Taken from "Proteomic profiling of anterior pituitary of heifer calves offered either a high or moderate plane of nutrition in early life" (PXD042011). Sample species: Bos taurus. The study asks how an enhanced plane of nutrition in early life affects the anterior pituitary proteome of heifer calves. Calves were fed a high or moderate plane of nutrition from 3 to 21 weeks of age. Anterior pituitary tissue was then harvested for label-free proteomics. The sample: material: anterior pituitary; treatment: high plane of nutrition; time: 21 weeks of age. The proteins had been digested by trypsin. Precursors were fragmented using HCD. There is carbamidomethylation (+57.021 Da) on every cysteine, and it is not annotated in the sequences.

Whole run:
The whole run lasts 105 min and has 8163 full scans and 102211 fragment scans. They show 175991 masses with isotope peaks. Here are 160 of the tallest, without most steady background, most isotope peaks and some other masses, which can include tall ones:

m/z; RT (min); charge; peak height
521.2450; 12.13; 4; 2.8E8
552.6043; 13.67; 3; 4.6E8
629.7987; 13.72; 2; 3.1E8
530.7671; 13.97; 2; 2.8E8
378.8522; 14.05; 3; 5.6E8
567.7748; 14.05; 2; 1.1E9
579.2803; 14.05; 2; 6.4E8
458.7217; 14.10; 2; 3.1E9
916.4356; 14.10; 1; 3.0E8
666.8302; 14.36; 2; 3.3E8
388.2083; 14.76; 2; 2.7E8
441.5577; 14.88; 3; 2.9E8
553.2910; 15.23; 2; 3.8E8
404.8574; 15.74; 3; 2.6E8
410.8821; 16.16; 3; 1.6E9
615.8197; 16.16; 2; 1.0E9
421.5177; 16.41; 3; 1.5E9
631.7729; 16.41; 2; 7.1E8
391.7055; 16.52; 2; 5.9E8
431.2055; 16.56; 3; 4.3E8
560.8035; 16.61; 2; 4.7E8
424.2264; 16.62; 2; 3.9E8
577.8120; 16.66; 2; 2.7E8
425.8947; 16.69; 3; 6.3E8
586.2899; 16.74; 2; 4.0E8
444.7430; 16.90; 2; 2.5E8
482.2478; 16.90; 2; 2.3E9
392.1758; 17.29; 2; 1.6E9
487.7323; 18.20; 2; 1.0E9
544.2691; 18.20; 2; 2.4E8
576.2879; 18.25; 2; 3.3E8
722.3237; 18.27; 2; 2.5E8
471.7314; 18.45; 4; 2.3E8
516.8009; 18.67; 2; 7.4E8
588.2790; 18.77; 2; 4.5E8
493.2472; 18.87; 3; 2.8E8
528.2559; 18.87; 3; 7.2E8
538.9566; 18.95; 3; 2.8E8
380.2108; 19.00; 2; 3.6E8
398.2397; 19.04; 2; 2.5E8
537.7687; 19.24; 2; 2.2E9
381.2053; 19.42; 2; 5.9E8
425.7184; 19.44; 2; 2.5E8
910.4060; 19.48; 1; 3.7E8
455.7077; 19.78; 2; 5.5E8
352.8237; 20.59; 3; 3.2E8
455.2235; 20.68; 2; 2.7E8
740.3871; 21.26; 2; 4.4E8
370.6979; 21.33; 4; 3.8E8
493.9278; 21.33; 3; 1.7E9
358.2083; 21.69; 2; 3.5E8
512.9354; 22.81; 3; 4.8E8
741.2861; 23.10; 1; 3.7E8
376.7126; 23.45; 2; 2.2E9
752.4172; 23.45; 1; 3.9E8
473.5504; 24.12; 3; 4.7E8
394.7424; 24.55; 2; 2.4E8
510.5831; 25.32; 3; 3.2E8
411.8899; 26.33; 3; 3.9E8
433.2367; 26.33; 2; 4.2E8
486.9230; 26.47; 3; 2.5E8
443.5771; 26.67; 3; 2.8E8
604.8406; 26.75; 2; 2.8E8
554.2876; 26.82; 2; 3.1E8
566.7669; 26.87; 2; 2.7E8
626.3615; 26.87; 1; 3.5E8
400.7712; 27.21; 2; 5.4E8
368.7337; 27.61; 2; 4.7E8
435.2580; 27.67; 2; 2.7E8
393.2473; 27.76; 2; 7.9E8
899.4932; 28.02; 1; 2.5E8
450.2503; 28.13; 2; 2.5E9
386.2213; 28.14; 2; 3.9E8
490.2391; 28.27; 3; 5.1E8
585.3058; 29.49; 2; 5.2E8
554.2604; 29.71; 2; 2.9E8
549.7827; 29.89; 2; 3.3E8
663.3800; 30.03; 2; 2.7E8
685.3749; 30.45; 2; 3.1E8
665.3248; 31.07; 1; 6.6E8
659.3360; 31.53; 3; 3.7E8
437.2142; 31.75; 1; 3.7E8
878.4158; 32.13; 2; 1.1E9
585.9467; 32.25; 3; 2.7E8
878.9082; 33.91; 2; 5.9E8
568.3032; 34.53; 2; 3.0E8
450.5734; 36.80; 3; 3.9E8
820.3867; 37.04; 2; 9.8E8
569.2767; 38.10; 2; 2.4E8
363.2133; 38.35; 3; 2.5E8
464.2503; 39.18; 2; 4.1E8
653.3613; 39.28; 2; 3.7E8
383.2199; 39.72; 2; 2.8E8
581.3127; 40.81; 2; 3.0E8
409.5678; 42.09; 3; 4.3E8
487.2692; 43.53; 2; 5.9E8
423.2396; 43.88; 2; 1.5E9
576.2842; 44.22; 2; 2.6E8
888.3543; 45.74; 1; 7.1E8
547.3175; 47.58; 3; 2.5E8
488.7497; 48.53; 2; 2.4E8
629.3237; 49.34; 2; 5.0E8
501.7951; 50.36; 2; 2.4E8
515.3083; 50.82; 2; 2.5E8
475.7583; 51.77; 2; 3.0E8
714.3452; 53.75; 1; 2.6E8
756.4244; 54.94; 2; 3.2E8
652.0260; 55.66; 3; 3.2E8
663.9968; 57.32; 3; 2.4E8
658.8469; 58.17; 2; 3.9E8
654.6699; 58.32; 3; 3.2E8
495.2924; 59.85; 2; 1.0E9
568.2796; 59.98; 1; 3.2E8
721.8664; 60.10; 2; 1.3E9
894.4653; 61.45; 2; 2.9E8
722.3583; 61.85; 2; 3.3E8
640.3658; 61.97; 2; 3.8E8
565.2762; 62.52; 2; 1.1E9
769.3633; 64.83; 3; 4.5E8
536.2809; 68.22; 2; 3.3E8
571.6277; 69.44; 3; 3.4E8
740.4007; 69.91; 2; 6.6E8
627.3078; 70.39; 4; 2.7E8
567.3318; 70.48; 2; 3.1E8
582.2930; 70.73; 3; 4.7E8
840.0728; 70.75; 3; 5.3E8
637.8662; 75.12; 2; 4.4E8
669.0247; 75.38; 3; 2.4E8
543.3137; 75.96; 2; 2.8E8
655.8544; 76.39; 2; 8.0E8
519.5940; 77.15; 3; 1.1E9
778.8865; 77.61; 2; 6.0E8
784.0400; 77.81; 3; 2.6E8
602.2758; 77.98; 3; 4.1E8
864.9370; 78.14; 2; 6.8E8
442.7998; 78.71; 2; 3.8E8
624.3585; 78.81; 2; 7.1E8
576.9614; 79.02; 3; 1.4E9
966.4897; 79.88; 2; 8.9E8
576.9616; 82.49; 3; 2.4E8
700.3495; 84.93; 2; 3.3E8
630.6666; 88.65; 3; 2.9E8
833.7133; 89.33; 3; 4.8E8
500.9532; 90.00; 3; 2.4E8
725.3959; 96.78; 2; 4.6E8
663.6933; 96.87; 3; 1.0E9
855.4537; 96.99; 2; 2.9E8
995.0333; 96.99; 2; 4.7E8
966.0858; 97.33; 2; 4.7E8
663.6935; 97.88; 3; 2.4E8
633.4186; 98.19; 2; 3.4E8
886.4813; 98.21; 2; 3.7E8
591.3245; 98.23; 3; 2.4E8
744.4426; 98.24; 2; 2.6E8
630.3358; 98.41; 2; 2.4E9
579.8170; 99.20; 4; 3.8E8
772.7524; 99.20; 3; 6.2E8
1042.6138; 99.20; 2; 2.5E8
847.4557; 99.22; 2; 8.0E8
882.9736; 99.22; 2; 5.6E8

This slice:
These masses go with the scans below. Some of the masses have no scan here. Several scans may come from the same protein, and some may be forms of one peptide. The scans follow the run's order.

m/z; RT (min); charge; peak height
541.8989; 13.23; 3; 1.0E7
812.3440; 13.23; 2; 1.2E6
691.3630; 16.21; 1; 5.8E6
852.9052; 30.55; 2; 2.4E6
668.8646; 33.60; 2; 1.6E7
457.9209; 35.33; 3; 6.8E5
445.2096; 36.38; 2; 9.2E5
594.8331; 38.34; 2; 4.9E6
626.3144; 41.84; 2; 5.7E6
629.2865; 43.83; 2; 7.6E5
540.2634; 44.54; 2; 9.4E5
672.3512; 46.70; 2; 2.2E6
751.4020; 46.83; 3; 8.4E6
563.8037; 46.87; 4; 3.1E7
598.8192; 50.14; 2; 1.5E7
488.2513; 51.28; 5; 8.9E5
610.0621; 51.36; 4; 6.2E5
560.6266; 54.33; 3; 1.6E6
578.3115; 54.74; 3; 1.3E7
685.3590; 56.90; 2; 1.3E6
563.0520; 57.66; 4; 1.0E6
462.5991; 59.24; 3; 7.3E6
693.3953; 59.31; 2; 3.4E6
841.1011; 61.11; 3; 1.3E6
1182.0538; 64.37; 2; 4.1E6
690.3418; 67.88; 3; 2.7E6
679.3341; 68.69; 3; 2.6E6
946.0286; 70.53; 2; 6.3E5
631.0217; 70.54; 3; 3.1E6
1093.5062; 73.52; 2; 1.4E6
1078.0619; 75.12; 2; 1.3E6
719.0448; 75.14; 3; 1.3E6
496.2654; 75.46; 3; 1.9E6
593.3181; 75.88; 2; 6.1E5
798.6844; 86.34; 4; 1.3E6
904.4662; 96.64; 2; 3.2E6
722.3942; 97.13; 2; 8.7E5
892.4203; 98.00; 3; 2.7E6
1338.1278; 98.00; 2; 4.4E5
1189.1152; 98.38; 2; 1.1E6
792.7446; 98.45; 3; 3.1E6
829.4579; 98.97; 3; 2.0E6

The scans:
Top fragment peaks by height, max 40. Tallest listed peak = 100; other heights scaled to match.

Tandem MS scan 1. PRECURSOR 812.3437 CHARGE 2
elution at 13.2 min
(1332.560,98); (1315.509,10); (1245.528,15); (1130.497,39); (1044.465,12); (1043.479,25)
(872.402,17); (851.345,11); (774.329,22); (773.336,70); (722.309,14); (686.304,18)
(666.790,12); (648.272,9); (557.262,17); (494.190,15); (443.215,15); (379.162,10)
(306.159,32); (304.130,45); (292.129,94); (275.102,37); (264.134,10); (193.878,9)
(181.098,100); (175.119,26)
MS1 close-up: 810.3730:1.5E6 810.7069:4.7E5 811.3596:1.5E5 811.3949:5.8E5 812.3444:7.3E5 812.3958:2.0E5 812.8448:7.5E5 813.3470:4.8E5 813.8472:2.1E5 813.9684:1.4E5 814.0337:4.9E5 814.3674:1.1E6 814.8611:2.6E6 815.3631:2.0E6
Call: YQSDSGNVSENHMR (confidence 99%)
Source protein: Cytochrome P450 20A1 (CYP20A1, Q5E980)
Interpreted peaks: 175.119 [y1]; 264.134 [a2]; 275.102 [b2-NH3]; 292.129 [b2]; 306.159 [y2]; 379.162 [b3]; 443.215 [y3]; 494.190 [b4]; 557.262 [y4]; 666.790 [y12²⁺]; 686.304 [y5]; 722.309 [y13-NH3²⁺]; 773.336 [y6]; 851.345 [b8]; 872.402 [y7]; 1043.479 [y9]; 1130.497 [y10]; 1245.528 [y11]; 1332.560 [y12]

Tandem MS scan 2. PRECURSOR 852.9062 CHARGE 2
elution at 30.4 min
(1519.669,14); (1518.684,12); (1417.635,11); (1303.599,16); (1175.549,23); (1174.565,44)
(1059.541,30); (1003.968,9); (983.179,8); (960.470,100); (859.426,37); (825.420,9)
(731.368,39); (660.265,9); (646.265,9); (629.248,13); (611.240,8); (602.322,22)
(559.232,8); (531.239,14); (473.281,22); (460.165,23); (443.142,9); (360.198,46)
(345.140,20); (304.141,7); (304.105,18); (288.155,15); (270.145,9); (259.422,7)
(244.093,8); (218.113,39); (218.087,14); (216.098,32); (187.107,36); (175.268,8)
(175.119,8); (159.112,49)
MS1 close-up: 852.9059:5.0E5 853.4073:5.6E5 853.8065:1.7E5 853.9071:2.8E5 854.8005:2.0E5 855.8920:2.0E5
Call: SVTNEDVTQEELGGAR (confidence 99%)
Source protein: Propionyl-CoA carboxylase beta chain, mitochondrial (PCCB, Q2TBR0)
Interpreted peaks: 159.112 [a2]; 175.119 [y1]; 187.107 [b2]; 216.098 [internal TN]; 244.093 [internal NE]; 270.145 [b3-H2O]; 288.155 [b3]; 345.140 [internal TNE]; 360.198 [y4]; 460.165 [internal TNED]; 473.281 [y5]; 531.239 [b5]; 602.322 [y6]; 646.265 [b6]; 731.368 [y7]; 859.426 [y8]; 960.470 [y9]; 1059.541 [y10]; 1174.565 [y11]; 1303.599 [y12]; 1518.684 [y14]

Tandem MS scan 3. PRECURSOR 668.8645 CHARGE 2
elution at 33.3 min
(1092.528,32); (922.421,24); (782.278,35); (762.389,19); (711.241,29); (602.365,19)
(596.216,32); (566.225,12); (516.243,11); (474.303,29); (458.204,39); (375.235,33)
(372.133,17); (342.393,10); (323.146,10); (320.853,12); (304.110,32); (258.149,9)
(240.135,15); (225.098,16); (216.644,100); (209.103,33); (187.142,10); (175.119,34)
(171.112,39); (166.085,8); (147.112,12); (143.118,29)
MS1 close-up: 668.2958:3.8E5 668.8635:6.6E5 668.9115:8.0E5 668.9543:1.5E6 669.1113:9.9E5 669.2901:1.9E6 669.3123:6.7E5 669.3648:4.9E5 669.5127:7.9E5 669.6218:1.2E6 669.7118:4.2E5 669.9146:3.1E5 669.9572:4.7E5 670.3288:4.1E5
Call: unknown

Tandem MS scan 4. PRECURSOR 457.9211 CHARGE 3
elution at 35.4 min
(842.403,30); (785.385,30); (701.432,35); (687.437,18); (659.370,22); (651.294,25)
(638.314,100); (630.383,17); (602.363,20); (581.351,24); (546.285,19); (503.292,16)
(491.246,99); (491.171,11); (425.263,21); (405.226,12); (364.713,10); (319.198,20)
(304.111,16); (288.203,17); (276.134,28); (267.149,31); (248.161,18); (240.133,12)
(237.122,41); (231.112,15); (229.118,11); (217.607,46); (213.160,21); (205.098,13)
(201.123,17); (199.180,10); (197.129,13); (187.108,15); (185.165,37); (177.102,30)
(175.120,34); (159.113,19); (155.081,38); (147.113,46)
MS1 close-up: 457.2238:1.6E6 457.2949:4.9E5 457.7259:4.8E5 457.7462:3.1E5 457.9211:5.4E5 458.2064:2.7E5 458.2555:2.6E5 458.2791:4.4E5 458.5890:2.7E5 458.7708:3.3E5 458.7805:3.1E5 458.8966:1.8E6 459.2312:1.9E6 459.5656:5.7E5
Call: GPITSEKIEELR (confidence 90%)
Source protein: Cytochrome P450 20A1 (CYP20A1, Q5E980)
Interpreted peaks: 155.081 [b2]; 175.120 [y1]; 288.203 [y2]; 405.226 [b8-NH3²⁺]; 546.285 [y4]; 659.370 [y5]
Further peaks fit a co-eluting peptide: AGFFGDATK, 2+, precursor 457.22. Ions: 147.113 [y1]; 248.161 [y2]; 276.134 [b3]; 319.198 [y3]; 491.246 [y5]; 638.314 [y6]; 785.385 [y7]; 842.403 [y8]

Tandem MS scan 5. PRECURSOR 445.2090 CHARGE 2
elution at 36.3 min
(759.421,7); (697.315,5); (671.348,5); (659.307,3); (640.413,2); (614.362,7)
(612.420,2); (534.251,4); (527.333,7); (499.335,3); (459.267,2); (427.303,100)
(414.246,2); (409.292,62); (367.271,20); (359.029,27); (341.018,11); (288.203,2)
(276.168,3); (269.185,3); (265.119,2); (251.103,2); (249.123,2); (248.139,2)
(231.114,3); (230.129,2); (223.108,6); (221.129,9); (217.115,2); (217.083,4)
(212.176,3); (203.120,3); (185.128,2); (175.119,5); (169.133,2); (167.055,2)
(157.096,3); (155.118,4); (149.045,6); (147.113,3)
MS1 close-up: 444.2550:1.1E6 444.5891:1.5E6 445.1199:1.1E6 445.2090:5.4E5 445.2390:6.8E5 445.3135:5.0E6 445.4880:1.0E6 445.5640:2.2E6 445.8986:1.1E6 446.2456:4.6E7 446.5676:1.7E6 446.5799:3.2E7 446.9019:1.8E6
Call: VMSDYFK (confidence 85%)
Source protein: Conserved oligomeric Golgi complex subunit 5 (COG5, A0AAA9TFK3)
Interpreted peaks: 147.113 [y1]; 203.120 [a2]; 231.114 [b2]; 276.168 [y2-H2O]; 659.307 [y5]

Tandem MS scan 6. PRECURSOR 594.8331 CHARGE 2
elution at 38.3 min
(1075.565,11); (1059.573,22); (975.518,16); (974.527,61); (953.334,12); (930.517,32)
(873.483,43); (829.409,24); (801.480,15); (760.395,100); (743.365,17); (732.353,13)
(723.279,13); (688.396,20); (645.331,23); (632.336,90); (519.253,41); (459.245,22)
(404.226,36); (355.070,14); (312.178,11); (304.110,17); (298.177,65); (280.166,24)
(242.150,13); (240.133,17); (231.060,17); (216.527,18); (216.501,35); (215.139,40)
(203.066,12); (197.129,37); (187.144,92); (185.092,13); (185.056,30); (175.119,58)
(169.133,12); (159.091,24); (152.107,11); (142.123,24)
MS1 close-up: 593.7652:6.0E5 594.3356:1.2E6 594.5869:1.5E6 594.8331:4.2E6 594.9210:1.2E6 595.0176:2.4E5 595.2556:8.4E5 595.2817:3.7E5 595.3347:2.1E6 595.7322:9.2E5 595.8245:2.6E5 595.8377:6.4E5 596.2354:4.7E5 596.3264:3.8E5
Call: LTTLQLDTQR (confidence 99%)
Source protein: Cell cycle and apoptosis regulator 2 (CCAR2, E1B9H3)
Interpreted peaks: 175.119 [y1]; 187.144 [a2]; 197.129 [b2-H2O]; 215.139 [b2]; 242.150 [internal LQ]; 298.177 [b3-H2O]; 404.226 [y3]; 519.253 [y4]; 632.336 [y5]; 743.365 [y6-NH3]; 760.395 [y6]; 873.483 [y7]; 974.527 [y8]; 1075.565 [y9]

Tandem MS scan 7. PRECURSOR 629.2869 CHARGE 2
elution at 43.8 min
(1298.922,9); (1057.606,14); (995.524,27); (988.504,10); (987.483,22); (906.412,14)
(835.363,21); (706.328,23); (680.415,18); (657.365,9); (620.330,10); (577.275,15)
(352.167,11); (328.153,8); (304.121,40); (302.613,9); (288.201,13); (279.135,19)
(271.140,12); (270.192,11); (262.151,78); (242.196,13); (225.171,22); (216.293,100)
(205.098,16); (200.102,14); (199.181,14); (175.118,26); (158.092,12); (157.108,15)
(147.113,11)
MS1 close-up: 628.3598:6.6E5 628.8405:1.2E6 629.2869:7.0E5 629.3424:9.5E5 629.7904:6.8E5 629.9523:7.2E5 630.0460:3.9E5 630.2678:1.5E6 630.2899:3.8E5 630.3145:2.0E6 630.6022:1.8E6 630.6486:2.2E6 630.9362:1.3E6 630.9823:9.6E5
Call: FGFAESMANQR (confidence 99%)
Source protein: Exosome complex component RRP45 (EXOSC9, F1MB54)
Interpreted peaks: 157.108 [y1-H2O]; 158.092 [y1-NH3]; 175.118 [y1]; 205.098 [b2]; 352.167 [b3]; 706.328 [y6]; 835.363 [y7]; 906.412 [y8]

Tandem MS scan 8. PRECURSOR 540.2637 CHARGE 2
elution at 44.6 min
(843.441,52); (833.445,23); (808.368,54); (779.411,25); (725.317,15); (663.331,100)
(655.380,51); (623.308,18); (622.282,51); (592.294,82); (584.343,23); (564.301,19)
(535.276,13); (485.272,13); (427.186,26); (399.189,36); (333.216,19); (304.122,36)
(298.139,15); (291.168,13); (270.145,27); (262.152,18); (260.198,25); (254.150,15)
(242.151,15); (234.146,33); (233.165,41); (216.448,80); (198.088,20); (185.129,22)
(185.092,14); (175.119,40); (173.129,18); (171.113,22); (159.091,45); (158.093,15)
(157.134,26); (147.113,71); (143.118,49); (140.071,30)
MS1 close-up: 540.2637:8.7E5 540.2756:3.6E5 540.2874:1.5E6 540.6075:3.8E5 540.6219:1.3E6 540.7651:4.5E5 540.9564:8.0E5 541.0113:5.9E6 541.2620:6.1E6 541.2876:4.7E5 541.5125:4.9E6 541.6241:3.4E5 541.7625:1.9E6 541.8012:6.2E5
Call: ASLWTNMEK (confidence 90%)
Source protein: Conserved oligomeric Golgi complex subunit 5 (COG5, A0AAA9TFK3)
Interpreted peaks: 147.113 [y1]; 159.091 [Imm-W]; 254.150 [b3-H2O]; 622.282 [y5]; 808.368 [y6]
Further peaks fit a co-eluting peptide: KADIGVAMGIAGSDVSK, 3+, precursor 540.29. Ions: 234.146 [y2]; 333.216 [y3]; 485.272 [b5]; 535.276 [y5]; 584.343 [b6]; 592.294 [y6]; 655.380 [b7]; 663.331 [y7]; 843.441 [b9]

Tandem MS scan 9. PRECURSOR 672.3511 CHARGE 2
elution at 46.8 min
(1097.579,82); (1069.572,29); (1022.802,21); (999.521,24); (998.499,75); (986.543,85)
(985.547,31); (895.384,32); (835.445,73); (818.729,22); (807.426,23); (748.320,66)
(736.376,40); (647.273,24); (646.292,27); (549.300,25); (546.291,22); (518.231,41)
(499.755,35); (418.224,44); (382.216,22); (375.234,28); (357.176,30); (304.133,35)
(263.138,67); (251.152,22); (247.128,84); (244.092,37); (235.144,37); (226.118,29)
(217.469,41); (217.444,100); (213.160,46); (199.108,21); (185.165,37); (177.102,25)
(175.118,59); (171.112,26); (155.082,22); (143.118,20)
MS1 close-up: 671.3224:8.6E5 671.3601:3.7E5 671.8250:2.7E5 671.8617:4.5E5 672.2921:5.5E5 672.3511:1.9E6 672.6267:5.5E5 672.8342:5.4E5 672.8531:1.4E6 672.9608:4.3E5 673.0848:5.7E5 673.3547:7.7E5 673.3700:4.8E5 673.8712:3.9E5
Call: GPAREPQVYVLD (confidence 99%)
Source protein: Ig-like domain-containing protein (A0AAA9T0J6)
Interpreted peaks: 155.082 [b2]; 226.118 [b3]; 247.128 [y2]; 382.216 [b4]; 418.224 [b8²⁺]; 499.755 [b9²⁺]; 549.300 [b10²⁺]; 736.376 [b7]; 835.445 [b8]; 998.499 [b9]; 1069.572 [a10]; 1097.579 [b10]

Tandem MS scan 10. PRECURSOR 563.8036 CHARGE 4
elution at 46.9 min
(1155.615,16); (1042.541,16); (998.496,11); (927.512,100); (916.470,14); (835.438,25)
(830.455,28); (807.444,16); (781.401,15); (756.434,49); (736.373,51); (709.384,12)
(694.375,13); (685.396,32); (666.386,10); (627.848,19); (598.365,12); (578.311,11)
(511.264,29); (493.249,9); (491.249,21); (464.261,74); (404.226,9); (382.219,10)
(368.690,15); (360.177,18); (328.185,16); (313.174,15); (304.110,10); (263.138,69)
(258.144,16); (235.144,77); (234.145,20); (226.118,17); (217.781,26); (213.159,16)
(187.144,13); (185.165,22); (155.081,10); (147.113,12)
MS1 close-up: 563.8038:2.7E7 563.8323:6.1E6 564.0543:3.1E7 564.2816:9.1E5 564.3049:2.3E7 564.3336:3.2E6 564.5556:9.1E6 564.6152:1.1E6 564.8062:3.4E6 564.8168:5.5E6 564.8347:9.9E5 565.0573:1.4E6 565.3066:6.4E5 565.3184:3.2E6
Relative to scan 9, this peptide measures about 908.50 Da heavier. Recurring here: that scan's b2, b3, b4, b7, b8 and b9. Moved by the same mass: that scan's y2 to 1155.615 (y10 here).
Call: GPAREPQVYVLDPPKEELSK (confidence 99%)
Source protein: Ig-like domain-containing protein (A0AAA9T0J6)
Interpreted peaks: 147.113 [y1]; 155.081 [b2]; 185.165 [internal VL-CO]; 213.159 [internal VL]; 226.118 [b3]; 234.145 [y2]; 235.144 [internal VY-CO]; 263.138 [internal VY]; 328.185 [internal VLD]; 360.177 [b7-NH3²⁺]; 368.690 [b7²⁺]; 382.219 [b4]; 464.261 [y8²⁺]; 491.249 [b9-NH3²⁺]; 493.249 [b5-H2O]; 511.264 [b5]; 578.311 [y10²⁺]; 627.848 [y11²⁺]; 694.375 [internal PPKEEL]; 709.384 [y12²⁺]; 736.373 [b7]; 807.444 [a8]; 830.455 [y7]; 835.438 [b8]; 927.512 [y8]; 998.496 [b9]; 1042.541 [y9]; 1155.615 [y10]
Further peaks fit a co-eluting peptide: GVTIASGGVLPR, 2+, precursor 563.83. Ions: 258.144 [b3]; 598.365 [y6]; 685.396 [y7]; 756.434 [y8]

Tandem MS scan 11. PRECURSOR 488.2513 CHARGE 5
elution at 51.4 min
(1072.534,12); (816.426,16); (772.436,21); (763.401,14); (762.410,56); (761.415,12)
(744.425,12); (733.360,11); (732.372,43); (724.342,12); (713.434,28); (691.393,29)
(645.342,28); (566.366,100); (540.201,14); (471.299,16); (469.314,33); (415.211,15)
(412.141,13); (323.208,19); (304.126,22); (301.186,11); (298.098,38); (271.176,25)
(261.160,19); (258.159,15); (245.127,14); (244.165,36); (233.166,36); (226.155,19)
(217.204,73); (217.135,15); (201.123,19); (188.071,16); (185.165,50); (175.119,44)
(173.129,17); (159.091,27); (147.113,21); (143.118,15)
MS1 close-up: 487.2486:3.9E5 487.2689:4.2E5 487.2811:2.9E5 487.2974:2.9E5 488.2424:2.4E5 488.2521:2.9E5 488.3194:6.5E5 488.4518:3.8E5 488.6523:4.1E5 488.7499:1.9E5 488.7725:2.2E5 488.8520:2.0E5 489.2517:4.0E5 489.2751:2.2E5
Call: CHNQPCVREPSVFIFPPKPK (confidence 90%)
Source protein: Ig-like domain-containing protein (A0AAA9T0J6)
Interpreted peaks: 147.113 [y1]; 226.155 [y2-H2O]; 244.165 [y2]; 298.098 [b2]; 323.208 [internal PPK]; 412.141 [b3]; 469.314 [y4]; 540.201 [b4]; 566.366 [y5]; 713.434 [y6]

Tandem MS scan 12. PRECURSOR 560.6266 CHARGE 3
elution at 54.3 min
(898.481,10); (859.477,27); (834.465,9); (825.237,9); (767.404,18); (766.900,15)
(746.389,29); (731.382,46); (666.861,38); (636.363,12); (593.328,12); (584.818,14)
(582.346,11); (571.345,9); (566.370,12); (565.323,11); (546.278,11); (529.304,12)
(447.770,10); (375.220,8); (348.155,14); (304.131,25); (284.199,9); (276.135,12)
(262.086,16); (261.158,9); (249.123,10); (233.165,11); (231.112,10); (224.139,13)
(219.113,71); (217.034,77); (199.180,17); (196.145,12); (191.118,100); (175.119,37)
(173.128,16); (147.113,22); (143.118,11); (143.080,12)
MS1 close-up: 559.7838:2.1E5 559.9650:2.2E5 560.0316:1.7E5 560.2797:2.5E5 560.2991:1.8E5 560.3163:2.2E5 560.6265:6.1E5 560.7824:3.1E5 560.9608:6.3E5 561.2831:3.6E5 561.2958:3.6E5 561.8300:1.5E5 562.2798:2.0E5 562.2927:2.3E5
Call: FAEFQYLQAGPPRR (confidence 99%)
Source protein: Cell cycle and apoptosis regulator 2 (CCAR2, E1B9H3)
Interpreted peaks: 175.119 [y1]; 191.118 [a2]; 219.113 [b2]; 276.135 [internal FQ]; 348.155 [b3]; 447.770 [y8²⁺]; 565.323 [y5-NH3]; 582.346 [y5]; 584.818 [y10-NH3²⁺]; 593.328 [y10²⁺]; 636.363 [y6-NH3]; 666.861 [y11²⁺]; 731.382 [y12²⁺]; 766.900 [y13²⁺]; 767.404 [y13²⁺ M+1]

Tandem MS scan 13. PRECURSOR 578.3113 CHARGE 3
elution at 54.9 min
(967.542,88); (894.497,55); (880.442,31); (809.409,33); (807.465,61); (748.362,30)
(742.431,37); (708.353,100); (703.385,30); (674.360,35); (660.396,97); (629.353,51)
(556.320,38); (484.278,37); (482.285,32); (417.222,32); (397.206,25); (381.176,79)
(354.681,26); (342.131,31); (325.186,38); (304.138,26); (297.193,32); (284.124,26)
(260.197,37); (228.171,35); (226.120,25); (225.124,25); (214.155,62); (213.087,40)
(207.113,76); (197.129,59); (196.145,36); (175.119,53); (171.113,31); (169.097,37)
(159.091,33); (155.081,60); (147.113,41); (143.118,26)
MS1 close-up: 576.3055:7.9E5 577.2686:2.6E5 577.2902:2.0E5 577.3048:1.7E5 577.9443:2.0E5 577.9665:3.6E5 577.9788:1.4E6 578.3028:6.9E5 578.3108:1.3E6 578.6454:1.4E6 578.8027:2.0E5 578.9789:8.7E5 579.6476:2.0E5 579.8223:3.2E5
Call: QLSGPPADPQLFHVAR (confidence 90%)
Source protein: Cysteine--tRNA ligase, cytoplasmic (CARS1, A4FUC8)
Interpreted peaks: 175.119 [y1]; 214.155 [a2]; 225.124 [b2-NH3]; 284.124 [internal PAD]; 381.176 [internal PPAD]; 482.285 [y4]; 484.278 [y8²⁺]; 629.353 [y5]; 674.360 [y12²⁺]; 742.431 [y6]; 748.362 [b8-H2O]; 967.542 [y8]

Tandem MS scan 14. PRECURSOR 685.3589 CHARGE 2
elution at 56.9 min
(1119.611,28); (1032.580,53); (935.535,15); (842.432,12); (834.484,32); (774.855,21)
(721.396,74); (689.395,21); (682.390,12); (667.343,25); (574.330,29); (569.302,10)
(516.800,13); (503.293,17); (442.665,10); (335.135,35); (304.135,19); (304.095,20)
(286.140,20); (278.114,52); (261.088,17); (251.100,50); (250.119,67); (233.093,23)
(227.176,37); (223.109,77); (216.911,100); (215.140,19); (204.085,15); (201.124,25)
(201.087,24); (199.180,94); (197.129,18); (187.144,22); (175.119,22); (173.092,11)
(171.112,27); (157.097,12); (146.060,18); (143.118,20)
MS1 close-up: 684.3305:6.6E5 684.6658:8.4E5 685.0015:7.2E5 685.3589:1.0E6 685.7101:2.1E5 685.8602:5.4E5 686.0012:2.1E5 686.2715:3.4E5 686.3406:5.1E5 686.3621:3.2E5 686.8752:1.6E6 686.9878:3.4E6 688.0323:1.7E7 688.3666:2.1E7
Call: SYSPTLFAQTVR (confidence 99%)
Source protein: Ubiquitin conjugation factor E4 A (UBE4A, A5PKG6)
Interpreted peaks: 175.119 [y1]; 223.109 [a2]; 233.093 [b2-H2O]; 251.100 [b2]; 286.140 [internal SPT]; 503.293 [y4]; 516.800 [y9²⁺]; 574.330 [y5]; 721.396 [y6]; 834.484 [y7]; 935.535 [y8]; 1032.580 [y9]; 1119.611 [y10]

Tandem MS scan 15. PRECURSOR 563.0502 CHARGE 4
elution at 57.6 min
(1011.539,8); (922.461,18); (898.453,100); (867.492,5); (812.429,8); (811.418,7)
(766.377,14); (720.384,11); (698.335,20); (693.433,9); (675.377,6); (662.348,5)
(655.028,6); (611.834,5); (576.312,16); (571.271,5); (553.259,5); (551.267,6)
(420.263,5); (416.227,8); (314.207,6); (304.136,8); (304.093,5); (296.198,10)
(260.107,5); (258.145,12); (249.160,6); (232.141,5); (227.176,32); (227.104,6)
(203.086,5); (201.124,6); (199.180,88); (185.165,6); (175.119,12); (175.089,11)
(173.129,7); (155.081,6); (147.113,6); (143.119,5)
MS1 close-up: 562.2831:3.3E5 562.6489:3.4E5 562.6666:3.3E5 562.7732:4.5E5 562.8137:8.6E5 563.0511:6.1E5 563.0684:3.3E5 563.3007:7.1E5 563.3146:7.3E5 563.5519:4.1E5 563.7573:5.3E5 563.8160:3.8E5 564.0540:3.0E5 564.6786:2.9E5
Call: EALQELELTAPELHAEATKR (confidence 90%)
Source protein: Large ribosomal subunit protein mL40 (MRPL40, A0AAA9SEM5)
Interpreted peaks: 175.119 [y1]; 553.259 [b5-H2O]; 571.271 [b5]; 576.312 [y10²⁺]; 611.834 [y11²⁺]; 662.348 [y12²⁺]; 675.377 [y6]; 812.429 [y7]

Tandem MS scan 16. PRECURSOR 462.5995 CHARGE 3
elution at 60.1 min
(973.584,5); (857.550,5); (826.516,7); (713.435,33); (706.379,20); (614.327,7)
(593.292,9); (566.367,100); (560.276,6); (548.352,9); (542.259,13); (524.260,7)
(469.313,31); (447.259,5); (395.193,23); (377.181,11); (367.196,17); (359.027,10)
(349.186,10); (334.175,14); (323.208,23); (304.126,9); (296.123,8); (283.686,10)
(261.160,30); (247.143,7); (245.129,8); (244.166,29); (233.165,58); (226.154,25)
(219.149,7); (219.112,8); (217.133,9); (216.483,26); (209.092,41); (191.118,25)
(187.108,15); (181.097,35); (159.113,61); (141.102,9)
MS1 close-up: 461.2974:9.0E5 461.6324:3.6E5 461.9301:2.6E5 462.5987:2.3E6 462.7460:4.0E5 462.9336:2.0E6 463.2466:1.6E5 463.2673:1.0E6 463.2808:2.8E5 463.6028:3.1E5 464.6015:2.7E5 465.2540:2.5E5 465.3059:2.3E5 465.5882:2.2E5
Against scan 11, this peptide measures about 1051.44 Da lighter. Shared peaks include scan 11's y2, y4, y5 and y6.
Call: EPSVFIFPPKPK (confidence 99%)
Source protein: Ig-like domain-containing protein (A0AAA9T0J6)
Interpreted peaks: 209.092 [b2-H2O]; 226.154 [y2-H2O]; 244.166 [y2]; 283.686 [y5²⁺]; 296.123 [b3-H2O]; 323.208 [internal PPK]; 334.175 [internal SVF]; 395.193 [b4-H2O]; 447.259 [internal SVFI]; 469.313 [y4]; 542.259 [b5-H2O]; 560.276 [b5]; 566.367 [y5]; 713.435 [y6]; 826.516 [y7]; 973.584 [y8]

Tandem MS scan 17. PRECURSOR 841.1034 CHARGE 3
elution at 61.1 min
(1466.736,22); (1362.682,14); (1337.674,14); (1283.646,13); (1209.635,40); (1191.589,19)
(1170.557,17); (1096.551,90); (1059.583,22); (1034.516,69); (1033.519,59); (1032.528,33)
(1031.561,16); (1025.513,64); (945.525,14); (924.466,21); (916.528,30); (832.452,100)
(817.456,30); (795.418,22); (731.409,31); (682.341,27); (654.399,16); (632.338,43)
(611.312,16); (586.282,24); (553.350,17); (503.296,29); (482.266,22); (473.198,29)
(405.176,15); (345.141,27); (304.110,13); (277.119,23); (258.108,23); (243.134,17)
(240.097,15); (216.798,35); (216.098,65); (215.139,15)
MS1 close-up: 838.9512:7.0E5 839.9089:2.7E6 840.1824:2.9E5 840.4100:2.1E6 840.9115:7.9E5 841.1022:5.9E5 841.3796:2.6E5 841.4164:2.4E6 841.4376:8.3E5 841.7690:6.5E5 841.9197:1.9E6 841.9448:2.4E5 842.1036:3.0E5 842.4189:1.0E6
Call: LRSPVTYVDQSSENITVETLNR (confidence 99%)
Source protein: Amine oxidase [flavin-containing] A (MAOA, P21398)
Interpreted peaks: 215.139 [internal IT]; 216.098 [internal QS]; 503.296 [y4]; 553.350 [b5]; 632.338 [y5]; 654.399 [b6]; 731.409 [y6]; 817.456 [b7]; 832.452 [y7]; 916.528 [b8]; 945.525 [y8]; 1025.513 [y18-H2O²⁺]; 1031.561 [b9]; 1034.516 [y18²⁺]; 1059.583 [y9]; 1362.682 [y12]

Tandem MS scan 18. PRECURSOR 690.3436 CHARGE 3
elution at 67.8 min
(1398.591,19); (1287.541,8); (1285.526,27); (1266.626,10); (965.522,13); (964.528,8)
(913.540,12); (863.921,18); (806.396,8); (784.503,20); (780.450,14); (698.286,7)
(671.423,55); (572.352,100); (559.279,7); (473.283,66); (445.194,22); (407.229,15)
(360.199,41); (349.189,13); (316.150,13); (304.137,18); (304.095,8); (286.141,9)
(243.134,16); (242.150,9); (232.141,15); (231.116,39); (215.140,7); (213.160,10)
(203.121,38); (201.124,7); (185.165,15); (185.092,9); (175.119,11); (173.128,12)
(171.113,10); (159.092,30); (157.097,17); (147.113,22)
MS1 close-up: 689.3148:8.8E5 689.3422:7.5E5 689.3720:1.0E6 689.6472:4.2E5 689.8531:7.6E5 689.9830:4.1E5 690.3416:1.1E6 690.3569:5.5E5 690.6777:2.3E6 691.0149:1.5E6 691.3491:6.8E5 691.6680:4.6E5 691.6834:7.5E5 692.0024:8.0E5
Call: GTWESHPETMELVVLQGR (confidence 99%)
Source protein: Guanine nucleotide-binding protein-like 1 (GNL1, A0A3Q1MEA6)
Interpreted peaks: 159.092 [Imm-W]; 175.119 [y1]; 185.165 [internal LV-CO]; 213.160 [internal LV]; 215.140 [internal EL-CO]; 232.141 [y2]; 242.150 [internal LQ]; 243.134 [internal EL]; 360.199 [y3]; 473.283 [y4]; 572.352 [y5]; 671.423 [y6]; 698.286 [b6]; 784.503 [y7]; 913.540 [y8]; 1285.526 [b11]; 1398.591 [b12]

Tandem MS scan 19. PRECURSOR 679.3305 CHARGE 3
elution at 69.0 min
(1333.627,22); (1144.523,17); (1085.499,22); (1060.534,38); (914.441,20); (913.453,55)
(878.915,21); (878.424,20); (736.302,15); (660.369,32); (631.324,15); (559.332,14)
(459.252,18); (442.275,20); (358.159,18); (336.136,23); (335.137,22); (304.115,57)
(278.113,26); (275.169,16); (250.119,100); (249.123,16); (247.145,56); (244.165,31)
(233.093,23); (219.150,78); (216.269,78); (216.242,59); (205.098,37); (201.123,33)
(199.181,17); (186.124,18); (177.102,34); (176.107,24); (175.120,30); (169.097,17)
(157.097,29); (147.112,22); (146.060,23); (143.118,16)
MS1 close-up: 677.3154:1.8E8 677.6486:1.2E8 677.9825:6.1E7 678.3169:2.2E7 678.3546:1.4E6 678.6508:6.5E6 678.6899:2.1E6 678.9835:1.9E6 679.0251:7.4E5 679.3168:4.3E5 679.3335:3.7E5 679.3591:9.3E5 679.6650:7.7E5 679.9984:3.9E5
Call: VFVDIEFTGDPHQFEQK (confidence 90%)
Source protein: Ubiquitin conjugation factor E4 A (UBE4A, A5PKG6)
Interpreted peaks: 147.112 [y1]; 219.150 [a2]; 247.145 [b2]; 275.169 [y2]; 358.159 [internal DIE]; 913.453 [y7]; 1085.499 [y9]; 1333.627 [y11]

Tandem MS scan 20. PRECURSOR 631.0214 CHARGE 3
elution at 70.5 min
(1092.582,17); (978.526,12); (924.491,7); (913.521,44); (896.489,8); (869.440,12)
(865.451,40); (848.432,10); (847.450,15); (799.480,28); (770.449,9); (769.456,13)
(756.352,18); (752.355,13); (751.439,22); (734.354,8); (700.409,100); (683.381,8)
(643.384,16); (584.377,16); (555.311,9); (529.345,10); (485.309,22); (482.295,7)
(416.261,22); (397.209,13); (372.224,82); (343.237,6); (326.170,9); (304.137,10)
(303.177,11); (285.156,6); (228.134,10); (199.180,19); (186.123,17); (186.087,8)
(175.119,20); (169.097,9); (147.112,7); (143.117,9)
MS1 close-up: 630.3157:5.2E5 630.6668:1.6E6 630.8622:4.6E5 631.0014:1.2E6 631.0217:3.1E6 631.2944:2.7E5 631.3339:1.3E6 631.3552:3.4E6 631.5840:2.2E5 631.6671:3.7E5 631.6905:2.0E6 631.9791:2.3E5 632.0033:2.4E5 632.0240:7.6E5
Call: GLVSHNGSLINVGNLLQR (confidence 99%)
Source protein: Cell cycle and apoptosis regulator 2 (CCAR2, E1B9H3)
Interpreted peaks: 143.117 [a2]; 175.119 [y1]; 228.134 [internal IN]; 285.156 [internal GNL]; 303.177 [y2]; 416.261 [y3]; 529.345 [y4]; 643.384 [y5]; 683.381 [y6-NH3]; 700.409 [y6]; 734.354 [b8-H2O]; 799.480 [y7]; 848.432 [b9-NH3]; 865.451 [b9]; 896.489 [y8-NH3]; 913.521 [y8]; 978.526 [b10]; 1092.582 [b11]
Further peaks fit a co-eluting peptide: APLDIPVPDPVK, 2+, precursor 630.86. Ions: 147.112 [y1]; 169.097 [b2]; 343.237 [y3]; 397.209 [b4]; 555.311 [y5]; 751.439 [y7]

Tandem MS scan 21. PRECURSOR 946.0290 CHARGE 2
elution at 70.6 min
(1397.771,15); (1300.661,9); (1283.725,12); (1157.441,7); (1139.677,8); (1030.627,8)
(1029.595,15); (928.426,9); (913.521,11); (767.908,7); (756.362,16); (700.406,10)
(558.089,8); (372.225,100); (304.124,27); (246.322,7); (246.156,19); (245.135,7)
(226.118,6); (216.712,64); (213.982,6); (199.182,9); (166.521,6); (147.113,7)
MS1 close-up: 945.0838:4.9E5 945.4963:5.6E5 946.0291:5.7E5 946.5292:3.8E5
Call: GLVSHNGSLINVGNLLQR (confidence 90%)
Source protein: Cell cycle and apoptosis regulator 2 (CCAR2, E1B9H3)
Interpreted peaks: 700.406 [y6]; 767.908 [y14²⁺]; 913.521 [y8]; 1139.677 [y10]; 1283.725 [y12]; 1397.771 [y13]

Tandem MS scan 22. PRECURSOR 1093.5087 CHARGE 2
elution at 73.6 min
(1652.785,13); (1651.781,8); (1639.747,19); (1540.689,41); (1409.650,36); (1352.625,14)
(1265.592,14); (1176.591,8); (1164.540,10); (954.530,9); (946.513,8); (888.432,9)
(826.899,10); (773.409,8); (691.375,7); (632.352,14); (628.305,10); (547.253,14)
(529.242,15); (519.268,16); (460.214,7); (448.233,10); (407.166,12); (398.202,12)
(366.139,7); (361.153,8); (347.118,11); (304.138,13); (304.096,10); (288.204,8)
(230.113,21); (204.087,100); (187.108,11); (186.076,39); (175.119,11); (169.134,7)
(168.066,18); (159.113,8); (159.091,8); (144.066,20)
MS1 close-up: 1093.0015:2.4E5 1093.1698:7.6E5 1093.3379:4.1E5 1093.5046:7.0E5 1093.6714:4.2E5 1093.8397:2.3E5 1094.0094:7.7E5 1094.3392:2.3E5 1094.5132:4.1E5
Call: SVTQMVMGSTFEDEQEVIR (confidence 99%)
Source protein: Cytochrome P450 20A1 (CYP20A1, Q5E980)
Interpreted peaks: 159.113 [a2]; 175.119 [y1]; 187.108 [b2]; 288.204 [y2]; 361.153 [internal TQM]; 398.202 [b4-H2O]; 529.242 [b5-H2O]; 547.253 [b5]; 628.305 [b6-H2O]; 773.409 [y6]; 888.432 [y7]; 1164.540 [y9]; 1265.592 [y10]; 1352.625 [y11]; 1409.650 [y12]; 1540.689 [y13]; 1639.747 [y14]

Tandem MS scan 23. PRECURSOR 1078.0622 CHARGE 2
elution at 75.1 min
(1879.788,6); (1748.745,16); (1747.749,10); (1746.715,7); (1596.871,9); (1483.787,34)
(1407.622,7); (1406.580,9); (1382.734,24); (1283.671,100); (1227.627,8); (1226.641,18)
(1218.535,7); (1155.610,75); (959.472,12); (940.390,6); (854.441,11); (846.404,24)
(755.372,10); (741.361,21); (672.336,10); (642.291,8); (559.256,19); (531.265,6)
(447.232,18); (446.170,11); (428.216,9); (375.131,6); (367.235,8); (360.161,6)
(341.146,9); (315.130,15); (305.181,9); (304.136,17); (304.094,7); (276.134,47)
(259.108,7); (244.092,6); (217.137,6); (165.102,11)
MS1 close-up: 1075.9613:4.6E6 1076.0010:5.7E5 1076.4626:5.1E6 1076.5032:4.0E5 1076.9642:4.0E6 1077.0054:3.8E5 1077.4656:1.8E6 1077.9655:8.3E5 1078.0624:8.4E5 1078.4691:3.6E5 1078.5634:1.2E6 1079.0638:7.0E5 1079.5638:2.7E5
Call: IMDQALTVGAPVIGLNDSGGAR (confidence 90%)
Source protein: Propionyl-CoA carboxylase beta chain, mitochondrial (PCCB, Q2TBR0)
Interpreted peaks: 217.137 [a2]; 244.092 [internal DQ]; 315.130 [internal DQA]; 360.161 [b3]; 367.235 [internal PVIG]; 375.131 [internal MDQ]; 428.216 [internal DQAL]; 446.170 [internal MDQA]; 447.232 [y5]; 559.256 [b5]; 672.336 [b6]; 755.372 [b7-H2O]; 846.404 [y9]; 854.441 [b8-H2O]; 1155.610 [y12]; 1226.641 [y13]; 1283.671 [y14]; 1382.734 [y15]; 1483.787 [y16]; 1596.871 [y17]

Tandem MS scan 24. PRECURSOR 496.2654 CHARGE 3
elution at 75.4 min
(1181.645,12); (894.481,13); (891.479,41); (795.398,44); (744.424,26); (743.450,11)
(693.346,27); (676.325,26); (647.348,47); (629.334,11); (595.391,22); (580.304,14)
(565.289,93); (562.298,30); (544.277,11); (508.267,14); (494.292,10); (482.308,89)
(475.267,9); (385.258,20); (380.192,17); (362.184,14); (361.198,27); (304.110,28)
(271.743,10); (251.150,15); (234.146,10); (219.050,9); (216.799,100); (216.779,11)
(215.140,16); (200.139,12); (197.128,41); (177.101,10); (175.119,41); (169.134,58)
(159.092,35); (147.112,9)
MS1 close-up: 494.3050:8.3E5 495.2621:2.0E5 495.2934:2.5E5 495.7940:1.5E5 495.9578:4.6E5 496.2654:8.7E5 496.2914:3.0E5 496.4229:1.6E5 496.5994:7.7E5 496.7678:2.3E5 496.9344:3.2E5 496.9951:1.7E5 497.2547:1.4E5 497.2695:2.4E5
Call: ELHLSLTQGFWR (confidence 99%)
Source protein: Phosphatidylinositol glycan anchor biosynthesis class T (PIGT, F1N4W0)
Interpreted peaks: 159.092 [Imm-W]; 175.119 [y1]; 215.140 [a2]; 361.198 [y2]; 362.184 [b3-H2O]; 380.192 [b3]; 475.267 [b4-H2O]; 508.267 [y3]; 562.298 [b5-H2O]; 565.289 [y4]; 580.304 [b5]; 676.325 [y5-NH3]; 693.346 [y5]
Further peaks fit a co-eluting peptide: RVLYDPFLPPLR, 3+, precursor 495.96. Ions: 385.258 [y3]; 482.308 [y4]; 595.391 [y5]; 647.348 [b5]

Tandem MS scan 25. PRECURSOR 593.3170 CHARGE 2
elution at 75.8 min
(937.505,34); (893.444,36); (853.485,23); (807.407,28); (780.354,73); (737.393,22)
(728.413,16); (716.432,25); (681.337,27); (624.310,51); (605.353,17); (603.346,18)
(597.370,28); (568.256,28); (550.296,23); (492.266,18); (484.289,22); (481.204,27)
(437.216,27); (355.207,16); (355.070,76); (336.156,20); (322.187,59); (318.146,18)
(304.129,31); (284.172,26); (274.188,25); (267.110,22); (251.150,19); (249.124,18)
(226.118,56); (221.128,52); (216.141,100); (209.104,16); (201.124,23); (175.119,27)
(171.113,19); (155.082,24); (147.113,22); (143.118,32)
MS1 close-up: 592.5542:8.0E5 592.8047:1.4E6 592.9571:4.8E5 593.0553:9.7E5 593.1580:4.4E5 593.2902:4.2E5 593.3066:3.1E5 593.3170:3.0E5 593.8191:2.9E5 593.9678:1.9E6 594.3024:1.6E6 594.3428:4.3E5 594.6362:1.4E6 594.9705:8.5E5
Call: TFSLLGFSGTR (confidence 99%)
Source protein: Cytochrome P450 20A1 (CYP20A1, Q5E980)
Interpreted peaks: 175.119 [y1]; 221.128 [a2]; 249.124 [b2]; 318.146 [b3-H2O]; 336.156 [b3]; 624.310 [y6]; 737.393 [y7]; 937.505 [y9]
Further peaks fit a co-eluting peptide: AVEHLDDLPGALSELSDLHAHK, 4+, precursor 592.55. Ions: 147.113 [y1]; 171.113 [b2]; 284.172 [y2]; 355.207 [y3]; 437.216 [b4]; 492.266 [y4]; 550.296 [b5]; 605.353 [y5]; 780.354 [b7]; 807.407 [y7]

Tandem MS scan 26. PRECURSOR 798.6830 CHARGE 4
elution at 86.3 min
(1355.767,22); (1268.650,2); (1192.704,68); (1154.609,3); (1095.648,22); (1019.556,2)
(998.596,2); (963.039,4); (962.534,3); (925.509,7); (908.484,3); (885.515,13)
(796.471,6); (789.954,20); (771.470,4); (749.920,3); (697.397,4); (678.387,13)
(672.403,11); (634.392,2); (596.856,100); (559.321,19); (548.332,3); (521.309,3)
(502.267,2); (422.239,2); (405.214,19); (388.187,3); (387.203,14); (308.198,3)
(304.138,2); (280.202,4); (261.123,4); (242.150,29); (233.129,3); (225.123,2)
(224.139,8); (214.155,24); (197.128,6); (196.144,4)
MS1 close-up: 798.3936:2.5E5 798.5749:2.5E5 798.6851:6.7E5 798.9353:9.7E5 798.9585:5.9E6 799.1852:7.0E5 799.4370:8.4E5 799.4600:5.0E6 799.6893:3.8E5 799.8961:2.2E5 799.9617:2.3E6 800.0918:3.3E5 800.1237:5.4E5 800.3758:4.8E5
Call: RLLEQGVETQNPTQVGTALQVFHNLGTLK (confidence 60%)
Source protein: Conserved oligomeric Golgi complex subunit 5 (COG5, A0AAA9TFK3), if the peptide is right
Interpreted peaks: 697.397 [b6]; 749.920 [y14²⁺]; 796.471 [b7]; 908.484 [b8-NH3]; 925.509 [b8]; 962.534 [y18²⁺]; 963.039 [y18²⁺ M+1]; 1019.556 [y19²⁺]; 1154.609 [b10]; 1268.650 [b11]
Further peaks fit a co-eluting peptide: QIYPPINVLPSLSR, 2+, precursor 798.96. Ions: 242.150 [b2]; 405.214 [b3]; 502.267 [b4]; 559.321 [y5]; 672.403 [y6]; 771.470 [y7]; 885.515 [y8]; 998.596 [y9]; 1095.648 [y10]; 1192.704 [y11]; 1355.767 [y12]

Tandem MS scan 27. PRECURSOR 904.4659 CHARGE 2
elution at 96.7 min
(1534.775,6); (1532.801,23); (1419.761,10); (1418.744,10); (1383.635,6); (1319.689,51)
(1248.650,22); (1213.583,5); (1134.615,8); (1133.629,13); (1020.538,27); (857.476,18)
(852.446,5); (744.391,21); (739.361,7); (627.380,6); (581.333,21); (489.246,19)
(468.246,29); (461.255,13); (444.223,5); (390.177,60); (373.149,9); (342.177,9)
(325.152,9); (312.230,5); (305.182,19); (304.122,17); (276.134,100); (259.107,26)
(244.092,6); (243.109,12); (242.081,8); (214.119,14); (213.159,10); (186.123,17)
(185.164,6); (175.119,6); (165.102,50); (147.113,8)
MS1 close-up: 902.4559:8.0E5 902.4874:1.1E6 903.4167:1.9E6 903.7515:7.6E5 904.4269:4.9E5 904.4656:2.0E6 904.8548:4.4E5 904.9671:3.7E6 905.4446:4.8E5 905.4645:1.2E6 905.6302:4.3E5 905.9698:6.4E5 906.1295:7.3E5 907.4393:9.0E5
Call: FQNVADLYLYLYSAK (confidence 99%)
Source protein: Glycine--tRNA ligase (GARS1, A5D7A2)
Interpreted peaks: 147.113 [y1]; 186.123 [internal NV-CO]; 214.119 [internal NV]; 243.109 [internal QN]; 259.107 [b2-NH3]; 276.134 [b2]; 305.182 [y3]; 342.177 [internal QNV]; 373.149 [b3-NH3]; 390.177 [b3]; 461.255 [a4]; 468.246 [y4]; 489.246 [b4]; 581.333 [y5]; 744.391 [y6]; 857.476 [y7]; 1020.538 [y8]; 1133.629 [y9]; 1248.650 [y10]; 1319.689 [y11]; 1418.744 [y12]; 1532.801 [y13]

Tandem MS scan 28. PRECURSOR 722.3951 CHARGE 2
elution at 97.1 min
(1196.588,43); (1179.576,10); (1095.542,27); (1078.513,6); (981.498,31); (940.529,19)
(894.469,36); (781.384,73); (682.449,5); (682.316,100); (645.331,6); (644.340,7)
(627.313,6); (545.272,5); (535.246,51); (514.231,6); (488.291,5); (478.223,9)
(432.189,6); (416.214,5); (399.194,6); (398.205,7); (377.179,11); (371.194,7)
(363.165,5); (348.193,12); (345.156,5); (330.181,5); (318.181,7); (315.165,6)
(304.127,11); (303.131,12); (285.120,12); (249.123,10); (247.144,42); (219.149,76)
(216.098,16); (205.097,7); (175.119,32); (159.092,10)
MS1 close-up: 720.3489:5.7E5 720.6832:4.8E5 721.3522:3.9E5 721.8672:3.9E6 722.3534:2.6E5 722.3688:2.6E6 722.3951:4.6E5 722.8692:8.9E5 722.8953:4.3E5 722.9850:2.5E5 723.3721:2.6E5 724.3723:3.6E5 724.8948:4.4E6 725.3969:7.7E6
Call: GFLWPGLNAPLMK (confidence 75%)
Source protein: Small ribosomal subunit protein uS5m (MRPS5, Q2KID9), if the peptide is right
Interpreted peaks: 159.092 [Imm-W]; 205.097 [b2]; 318.181 [b3]; 488.291 [y4]; 940.529 [y9]
Further peaks fit a co-eluting peptide: VFTNSLVFGTSDR, 2+, precursor 721.87. Ions: 175.119 [y1]; 247.144 [b2]; 348.193 [b3]; 377.179 [y3]; 478.223 [y4]; 535.246 [y5]; 682.316 [y6]; 781.384 [y7]; 894.469 [y8]; 981.498 [y9]; 1095.542 [y10]; 1196.588 [y11]

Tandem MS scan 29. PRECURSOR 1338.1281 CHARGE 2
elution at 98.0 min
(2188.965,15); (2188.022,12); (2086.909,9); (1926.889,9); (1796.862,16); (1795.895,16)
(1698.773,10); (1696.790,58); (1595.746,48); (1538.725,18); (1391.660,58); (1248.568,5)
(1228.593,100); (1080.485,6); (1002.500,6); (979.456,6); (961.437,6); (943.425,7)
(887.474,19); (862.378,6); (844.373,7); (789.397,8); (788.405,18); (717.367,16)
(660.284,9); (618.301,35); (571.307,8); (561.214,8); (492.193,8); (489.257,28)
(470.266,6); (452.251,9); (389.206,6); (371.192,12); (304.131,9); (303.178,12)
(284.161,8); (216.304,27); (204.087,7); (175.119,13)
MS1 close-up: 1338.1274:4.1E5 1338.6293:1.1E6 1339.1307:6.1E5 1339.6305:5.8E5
Call: STLSVTCMVTGFYPEDVAVEWQR (confidence 99%)
Source protein: Ig-like domain-containing protein (A0AAA9T0J6)
Interpreted peaks: 175.119 [y1]; 284.161 [b3-H2O]; 303.178 [y2]; 371.192 [b4-H2O]; 389.206 [b4]; 470.266 [b5-H2O]; 489.257 [y3]; 492.193 [internal VTCM]; 571.307 [b6-H2O]; 618.301 [y4]; 717.367 [y5]; 788.405 [y6]; 862.378 [b8-H2O]; 887.474 [y7]; 961.437 [b9-H2O]; 979.456 [b9]; 1002.500 [y8]; 1228.593 [y10]; 1391.660 [y11]; 1538.725 [y12]; 1595.746 [y13]; 1696.790 [y14]; 1926.889 [y16]

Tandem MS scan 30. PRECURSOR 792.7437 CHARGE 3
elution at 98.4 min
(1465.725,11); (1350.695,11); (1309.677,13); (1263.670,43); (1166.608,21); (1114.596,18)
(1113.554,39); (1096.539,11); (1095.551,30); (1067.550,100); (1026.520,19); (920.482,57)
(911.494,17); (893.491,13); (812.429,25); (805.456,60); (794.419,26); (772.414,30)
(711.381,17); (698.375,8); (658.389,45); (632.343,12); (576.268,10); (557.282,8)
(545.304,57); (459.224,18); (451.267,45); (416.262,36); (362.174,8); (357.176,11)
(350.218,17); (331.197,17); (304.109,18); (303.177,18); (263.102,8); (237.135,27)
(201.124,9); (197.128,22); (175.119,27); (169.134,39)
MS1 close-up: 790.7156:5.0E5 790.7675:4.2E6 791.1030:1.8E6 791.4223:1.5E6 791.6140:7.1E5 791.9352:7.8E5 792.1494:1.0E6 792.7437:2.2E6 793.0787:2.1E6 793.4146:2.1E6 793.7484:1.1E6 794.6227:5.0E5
Call: VHLTPYTVDSPVFDFLELQR (confidence 99%)
Source protein: Cell cycle and apoptosis regulator 2 (CCAR2, E1B9H3)
Interpreted peaks: 169.134 [internal PV-CO]; 175.119 [y1]; 197.128 [internal PV]; 201.124 [internal TV]; 237.135 [b2]; 263.102 [internal FD]; 303.177 [y2]; 350.218 [b3]; 416.262 [y3]; 451.267 [b4]; 459.224 [internal PVFD]; 545.304 [y4]; 557.282 [b10²⁺]; 576.268 [internal PYTVD]; 632.343 [y10²⁺]; 658.389 [y5]; 711.381 [b6]; 794.419 [b7-H2O]; 805.456 [y6]; 812.429 [b7]; 893.491 [b8-H2O]; 911.494 [b8]; 920.482 [y7]; 1026.520 [b9]; 1067.550 [y8]; 1095.551 [b10-H2O]; 1113.554 [b10]; 1166.608 [y9]; 1263.670 [y10]; 1309.677 [b12]; 1350.695 [y11]; 1465.725 [y12]

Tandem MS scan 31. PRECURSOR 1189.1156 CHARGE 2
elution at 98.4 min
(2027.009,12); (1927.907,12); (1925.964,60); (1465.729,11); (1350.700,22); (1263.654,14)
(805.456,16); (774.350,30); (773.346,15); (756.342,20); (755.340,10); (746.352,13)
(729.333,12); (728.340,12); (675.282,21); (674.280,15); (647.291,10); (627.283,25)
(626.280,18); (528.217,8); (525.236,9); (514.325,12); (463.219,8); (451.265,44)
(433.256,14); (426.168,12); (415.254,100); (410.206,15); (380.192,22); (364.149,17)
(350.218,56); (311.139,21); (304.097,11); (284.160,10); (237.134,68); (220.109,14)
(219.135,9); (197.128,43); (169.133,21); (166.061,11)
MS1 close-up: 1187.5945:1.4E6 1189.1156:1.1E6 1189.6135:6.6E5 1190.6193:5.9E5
Call: VHLTPYTVDSPVFDFLELQR at M+1 (confidence 90%)
Source protein: Cell cycle and apoptosis regulator 2 (CCAR2, E1B9H3)
Interpreted peaks: 237.134 [b2]; 284.160 [internal SPV]; 350.218 [b3]; 433.256 [b4-H2O]; 451.265 [b4]; 463.219 [internal TPYT]; 805.456 [y6]; 1350.700 [y11]; 1465.729 [y12]; 1925.964 [y16]; 2027.009 [y17]

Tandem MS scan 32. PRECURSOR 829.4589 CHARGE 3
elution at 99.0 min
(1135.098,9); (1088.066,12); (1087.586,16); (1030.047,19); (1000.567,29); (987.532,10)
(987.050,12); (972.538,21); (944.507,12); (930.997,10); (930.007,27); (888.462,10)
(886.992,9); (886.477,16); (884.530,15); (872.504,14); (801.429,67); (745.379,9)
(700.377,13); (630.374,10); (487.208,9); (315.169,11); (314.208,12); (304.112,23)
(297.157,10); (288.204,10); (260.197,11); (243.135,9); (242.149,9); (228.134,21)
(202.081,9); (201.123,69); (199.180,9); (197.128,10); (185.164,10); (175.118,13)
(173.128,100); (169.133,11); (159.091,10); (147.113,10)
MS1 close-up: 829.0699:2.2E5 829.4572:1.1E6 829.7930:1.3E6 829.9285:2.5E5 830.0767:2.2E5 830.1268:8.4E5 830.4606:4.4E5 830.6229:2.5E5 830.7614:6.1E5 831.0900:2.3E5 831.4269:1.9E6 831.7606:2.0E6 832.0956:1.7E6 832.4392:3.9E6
Call: SILNSLSGEELETLKLELEQLK (confidence 90%)
Source protein: Protein FAM114A2 (FAM114A1, Q2T9N1)
Interpreted peaks: 147.113 [y1]; 173.128 [a2]; 201.123 [b2]; 202.081 [internal NS]; 228.134 [internal LN]; 242.149 [internal QL]; 243.135 [internal EL]; 260.197 [y2]; 297.157 [internal LNS-H2O]; 314.208 [b3]; 315.169 [internal LNS]; 630.374 [y5]; 872.504 [y7]; 886.477 [y15²⁺]; 930.007 [y16²⁺]; 1030.047 [y18²⁺]; 1135.098 [y20-NH3²⁺]

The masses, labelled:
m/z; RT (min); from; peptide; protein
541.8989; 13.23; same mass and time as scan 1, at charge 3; YQSDSGNVSENHMR; CYP20A1
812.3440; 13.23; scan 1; YQSDSGNVSENHMR; CYP20A1
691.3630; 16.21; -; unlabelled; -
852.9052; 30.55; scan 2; SVTNEDVTQEELGGAR; PCCB
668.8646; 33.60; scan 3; unlabelled; -
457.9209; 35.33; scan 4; GPITSEKIEELR; CYP20A1
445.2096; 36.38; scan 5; VMSDYFK; COG5
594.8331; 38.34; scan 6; LTTLQLDTQR; CCAR2
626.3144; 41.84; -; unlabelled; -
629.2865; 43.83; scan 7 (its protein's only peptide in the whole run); FGFAESMANQR; EXOSC9 (rests on one peptide)
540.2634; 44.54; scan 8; ASLWTNMEK; COG5
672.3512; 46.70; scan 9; GPAREPQVYVLD; Ig-like domain-containing protein (A0AAA9T0J6)
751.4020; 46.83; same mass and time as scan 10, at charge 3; GPAREPQVYVLDPPKEELSK; Ig-like domain-containing protein (A0AAA9T0J6)
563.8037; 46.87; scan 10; GPAREPQVYVLDPPKEELSK; Ig-like domain-containing protein (A0AAA9T0J6)
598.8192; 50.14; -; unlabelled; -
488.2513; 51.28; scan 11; CHNQPCVREPSVFIFPPKPK; Ig-like domain-containing protein (A0AAA9T0J6)
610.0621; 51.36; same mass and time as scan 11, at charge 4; CHNQPCVREPSVFIFPPKPK; Ig-like domain-containing protein (A0AAA9T0J6)
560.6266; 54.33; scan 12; FAEFQYLQAGPPRR; CCAR2
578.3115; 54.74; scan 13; QLSGPPADPQLFHVAR; CARS1
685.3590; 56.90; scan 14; SYSPTLFAQTVR; UBE4A
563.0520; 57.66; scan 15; EALQELELTAPELHAEATKR; MRPL40
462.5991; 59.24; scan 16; EPSVFIFPPKPK; Ig-like domain-containing protein (A0AAA9T0J6)
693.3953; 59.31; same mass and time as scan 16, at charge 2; EPSVFIFPPKPK; Ig-like domain-containing protein (A0AAA9T0J6)
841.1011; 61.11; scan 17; LRSPVTYVDQSSENITVETLNR; MAOA
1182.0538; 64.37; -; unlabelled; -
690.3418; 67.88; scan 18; GTWESHPETMELVVLQGR; GNL1
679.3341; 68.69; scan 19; VFVDIEFTGDPHQFEQK; UBE4A
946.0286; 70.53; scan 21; GLVSHNGSLINVGNLLQR; CCAR2
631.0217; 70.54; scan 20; GLVSHNGSLINVGNLLQR; CCAR2
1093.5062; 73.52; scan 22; SVTQMVMGSTFEDEQEVIR; CYP20A1
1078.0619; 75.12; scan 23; IMDQALTVGAPVIGLNDSGGAR; PCCB
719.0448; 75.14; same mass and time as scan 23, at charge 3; IMDQALTVGAPVIGLNDSGGAR; PCCB
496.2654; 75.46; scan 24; ELHLSLTQGFWR; PIGT
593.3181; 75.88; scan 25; TFSLLGFSGTR; CYP20A1
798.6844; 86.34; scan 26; RLLEQGVETQNPTQVGTALQVFHNLGTLK (uncertain); COG5, if the peptide is right
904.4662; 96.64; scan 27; FQNVADLYLYLYSAK; GARS1
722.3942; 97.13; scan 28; GFLWPGLNAPLMK (uncertain); MRPS5, if the peptide is right
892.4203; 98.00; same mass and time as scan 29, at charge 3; STLSVTCMVTGFYPEDVAVEWQR; Ig-like domain-containing protein (A0AAA9T0J6)
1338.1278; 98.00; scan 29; STLSVTCMVTGFYPEDVAVEWQR; Ig-like domain-containing protein (A0AAA9T0J6)
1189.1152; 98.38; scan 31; VHLTPYTVDSPVFDFLELQR at M+1; CCAR2
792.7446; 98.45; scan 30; VHLTPYTVDSPVFDFLELQR; CCAR2
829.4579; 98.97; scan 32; SILNSLSGEELETLKLELEQLK; FAM114A1

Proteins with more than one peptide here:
- Scans 1, 4, 22 and 25: 4 peptides of Cytochrome P450 20A1 (CYP20A1, Q5E980). These scans cover residues 110-123, 175-193, 313-324 and 397-407 of its 462 residues.
- Scans 2 and 23: 2 peptides of Propionyl-CoA carboxylase beta chain, mitochondrial (PCCB, Q2TBR0). These scans cover residues 144-165 and 233-248 of its 539 residues.
- Scans 5 and 8: 2 peptides of Conserved oligomeric Golgi complex subunit 5 (COG5, A0AAA9TFK3). These scans cover residues 297-305 and 644-650 of its 843 residues. Scan 26 may belong here too.
- Scans 6, 12, 20, 21, 30 and 31: 4 peptides of Cell cycle and apoptosis regulator 2 (CCAR2, E1B9H3). These scans cover residues 226-245, 405-418, 794-811 and 889-898 of its 916 residues.
- Scans 9, 10, 11, 16 and 29: 5 peptides of Ig-like domain-containing protein (A0AAA9T0J6). These scans cover residues 74-93 and 186-228 of its 364 residues.
- Scans 14 and 19: 2 peptides of Ubiquitin conjugation factor E4 A (UBE4A, A5PKG6). These scans cover residues 725-741 and 938-949 of its 1067 residues.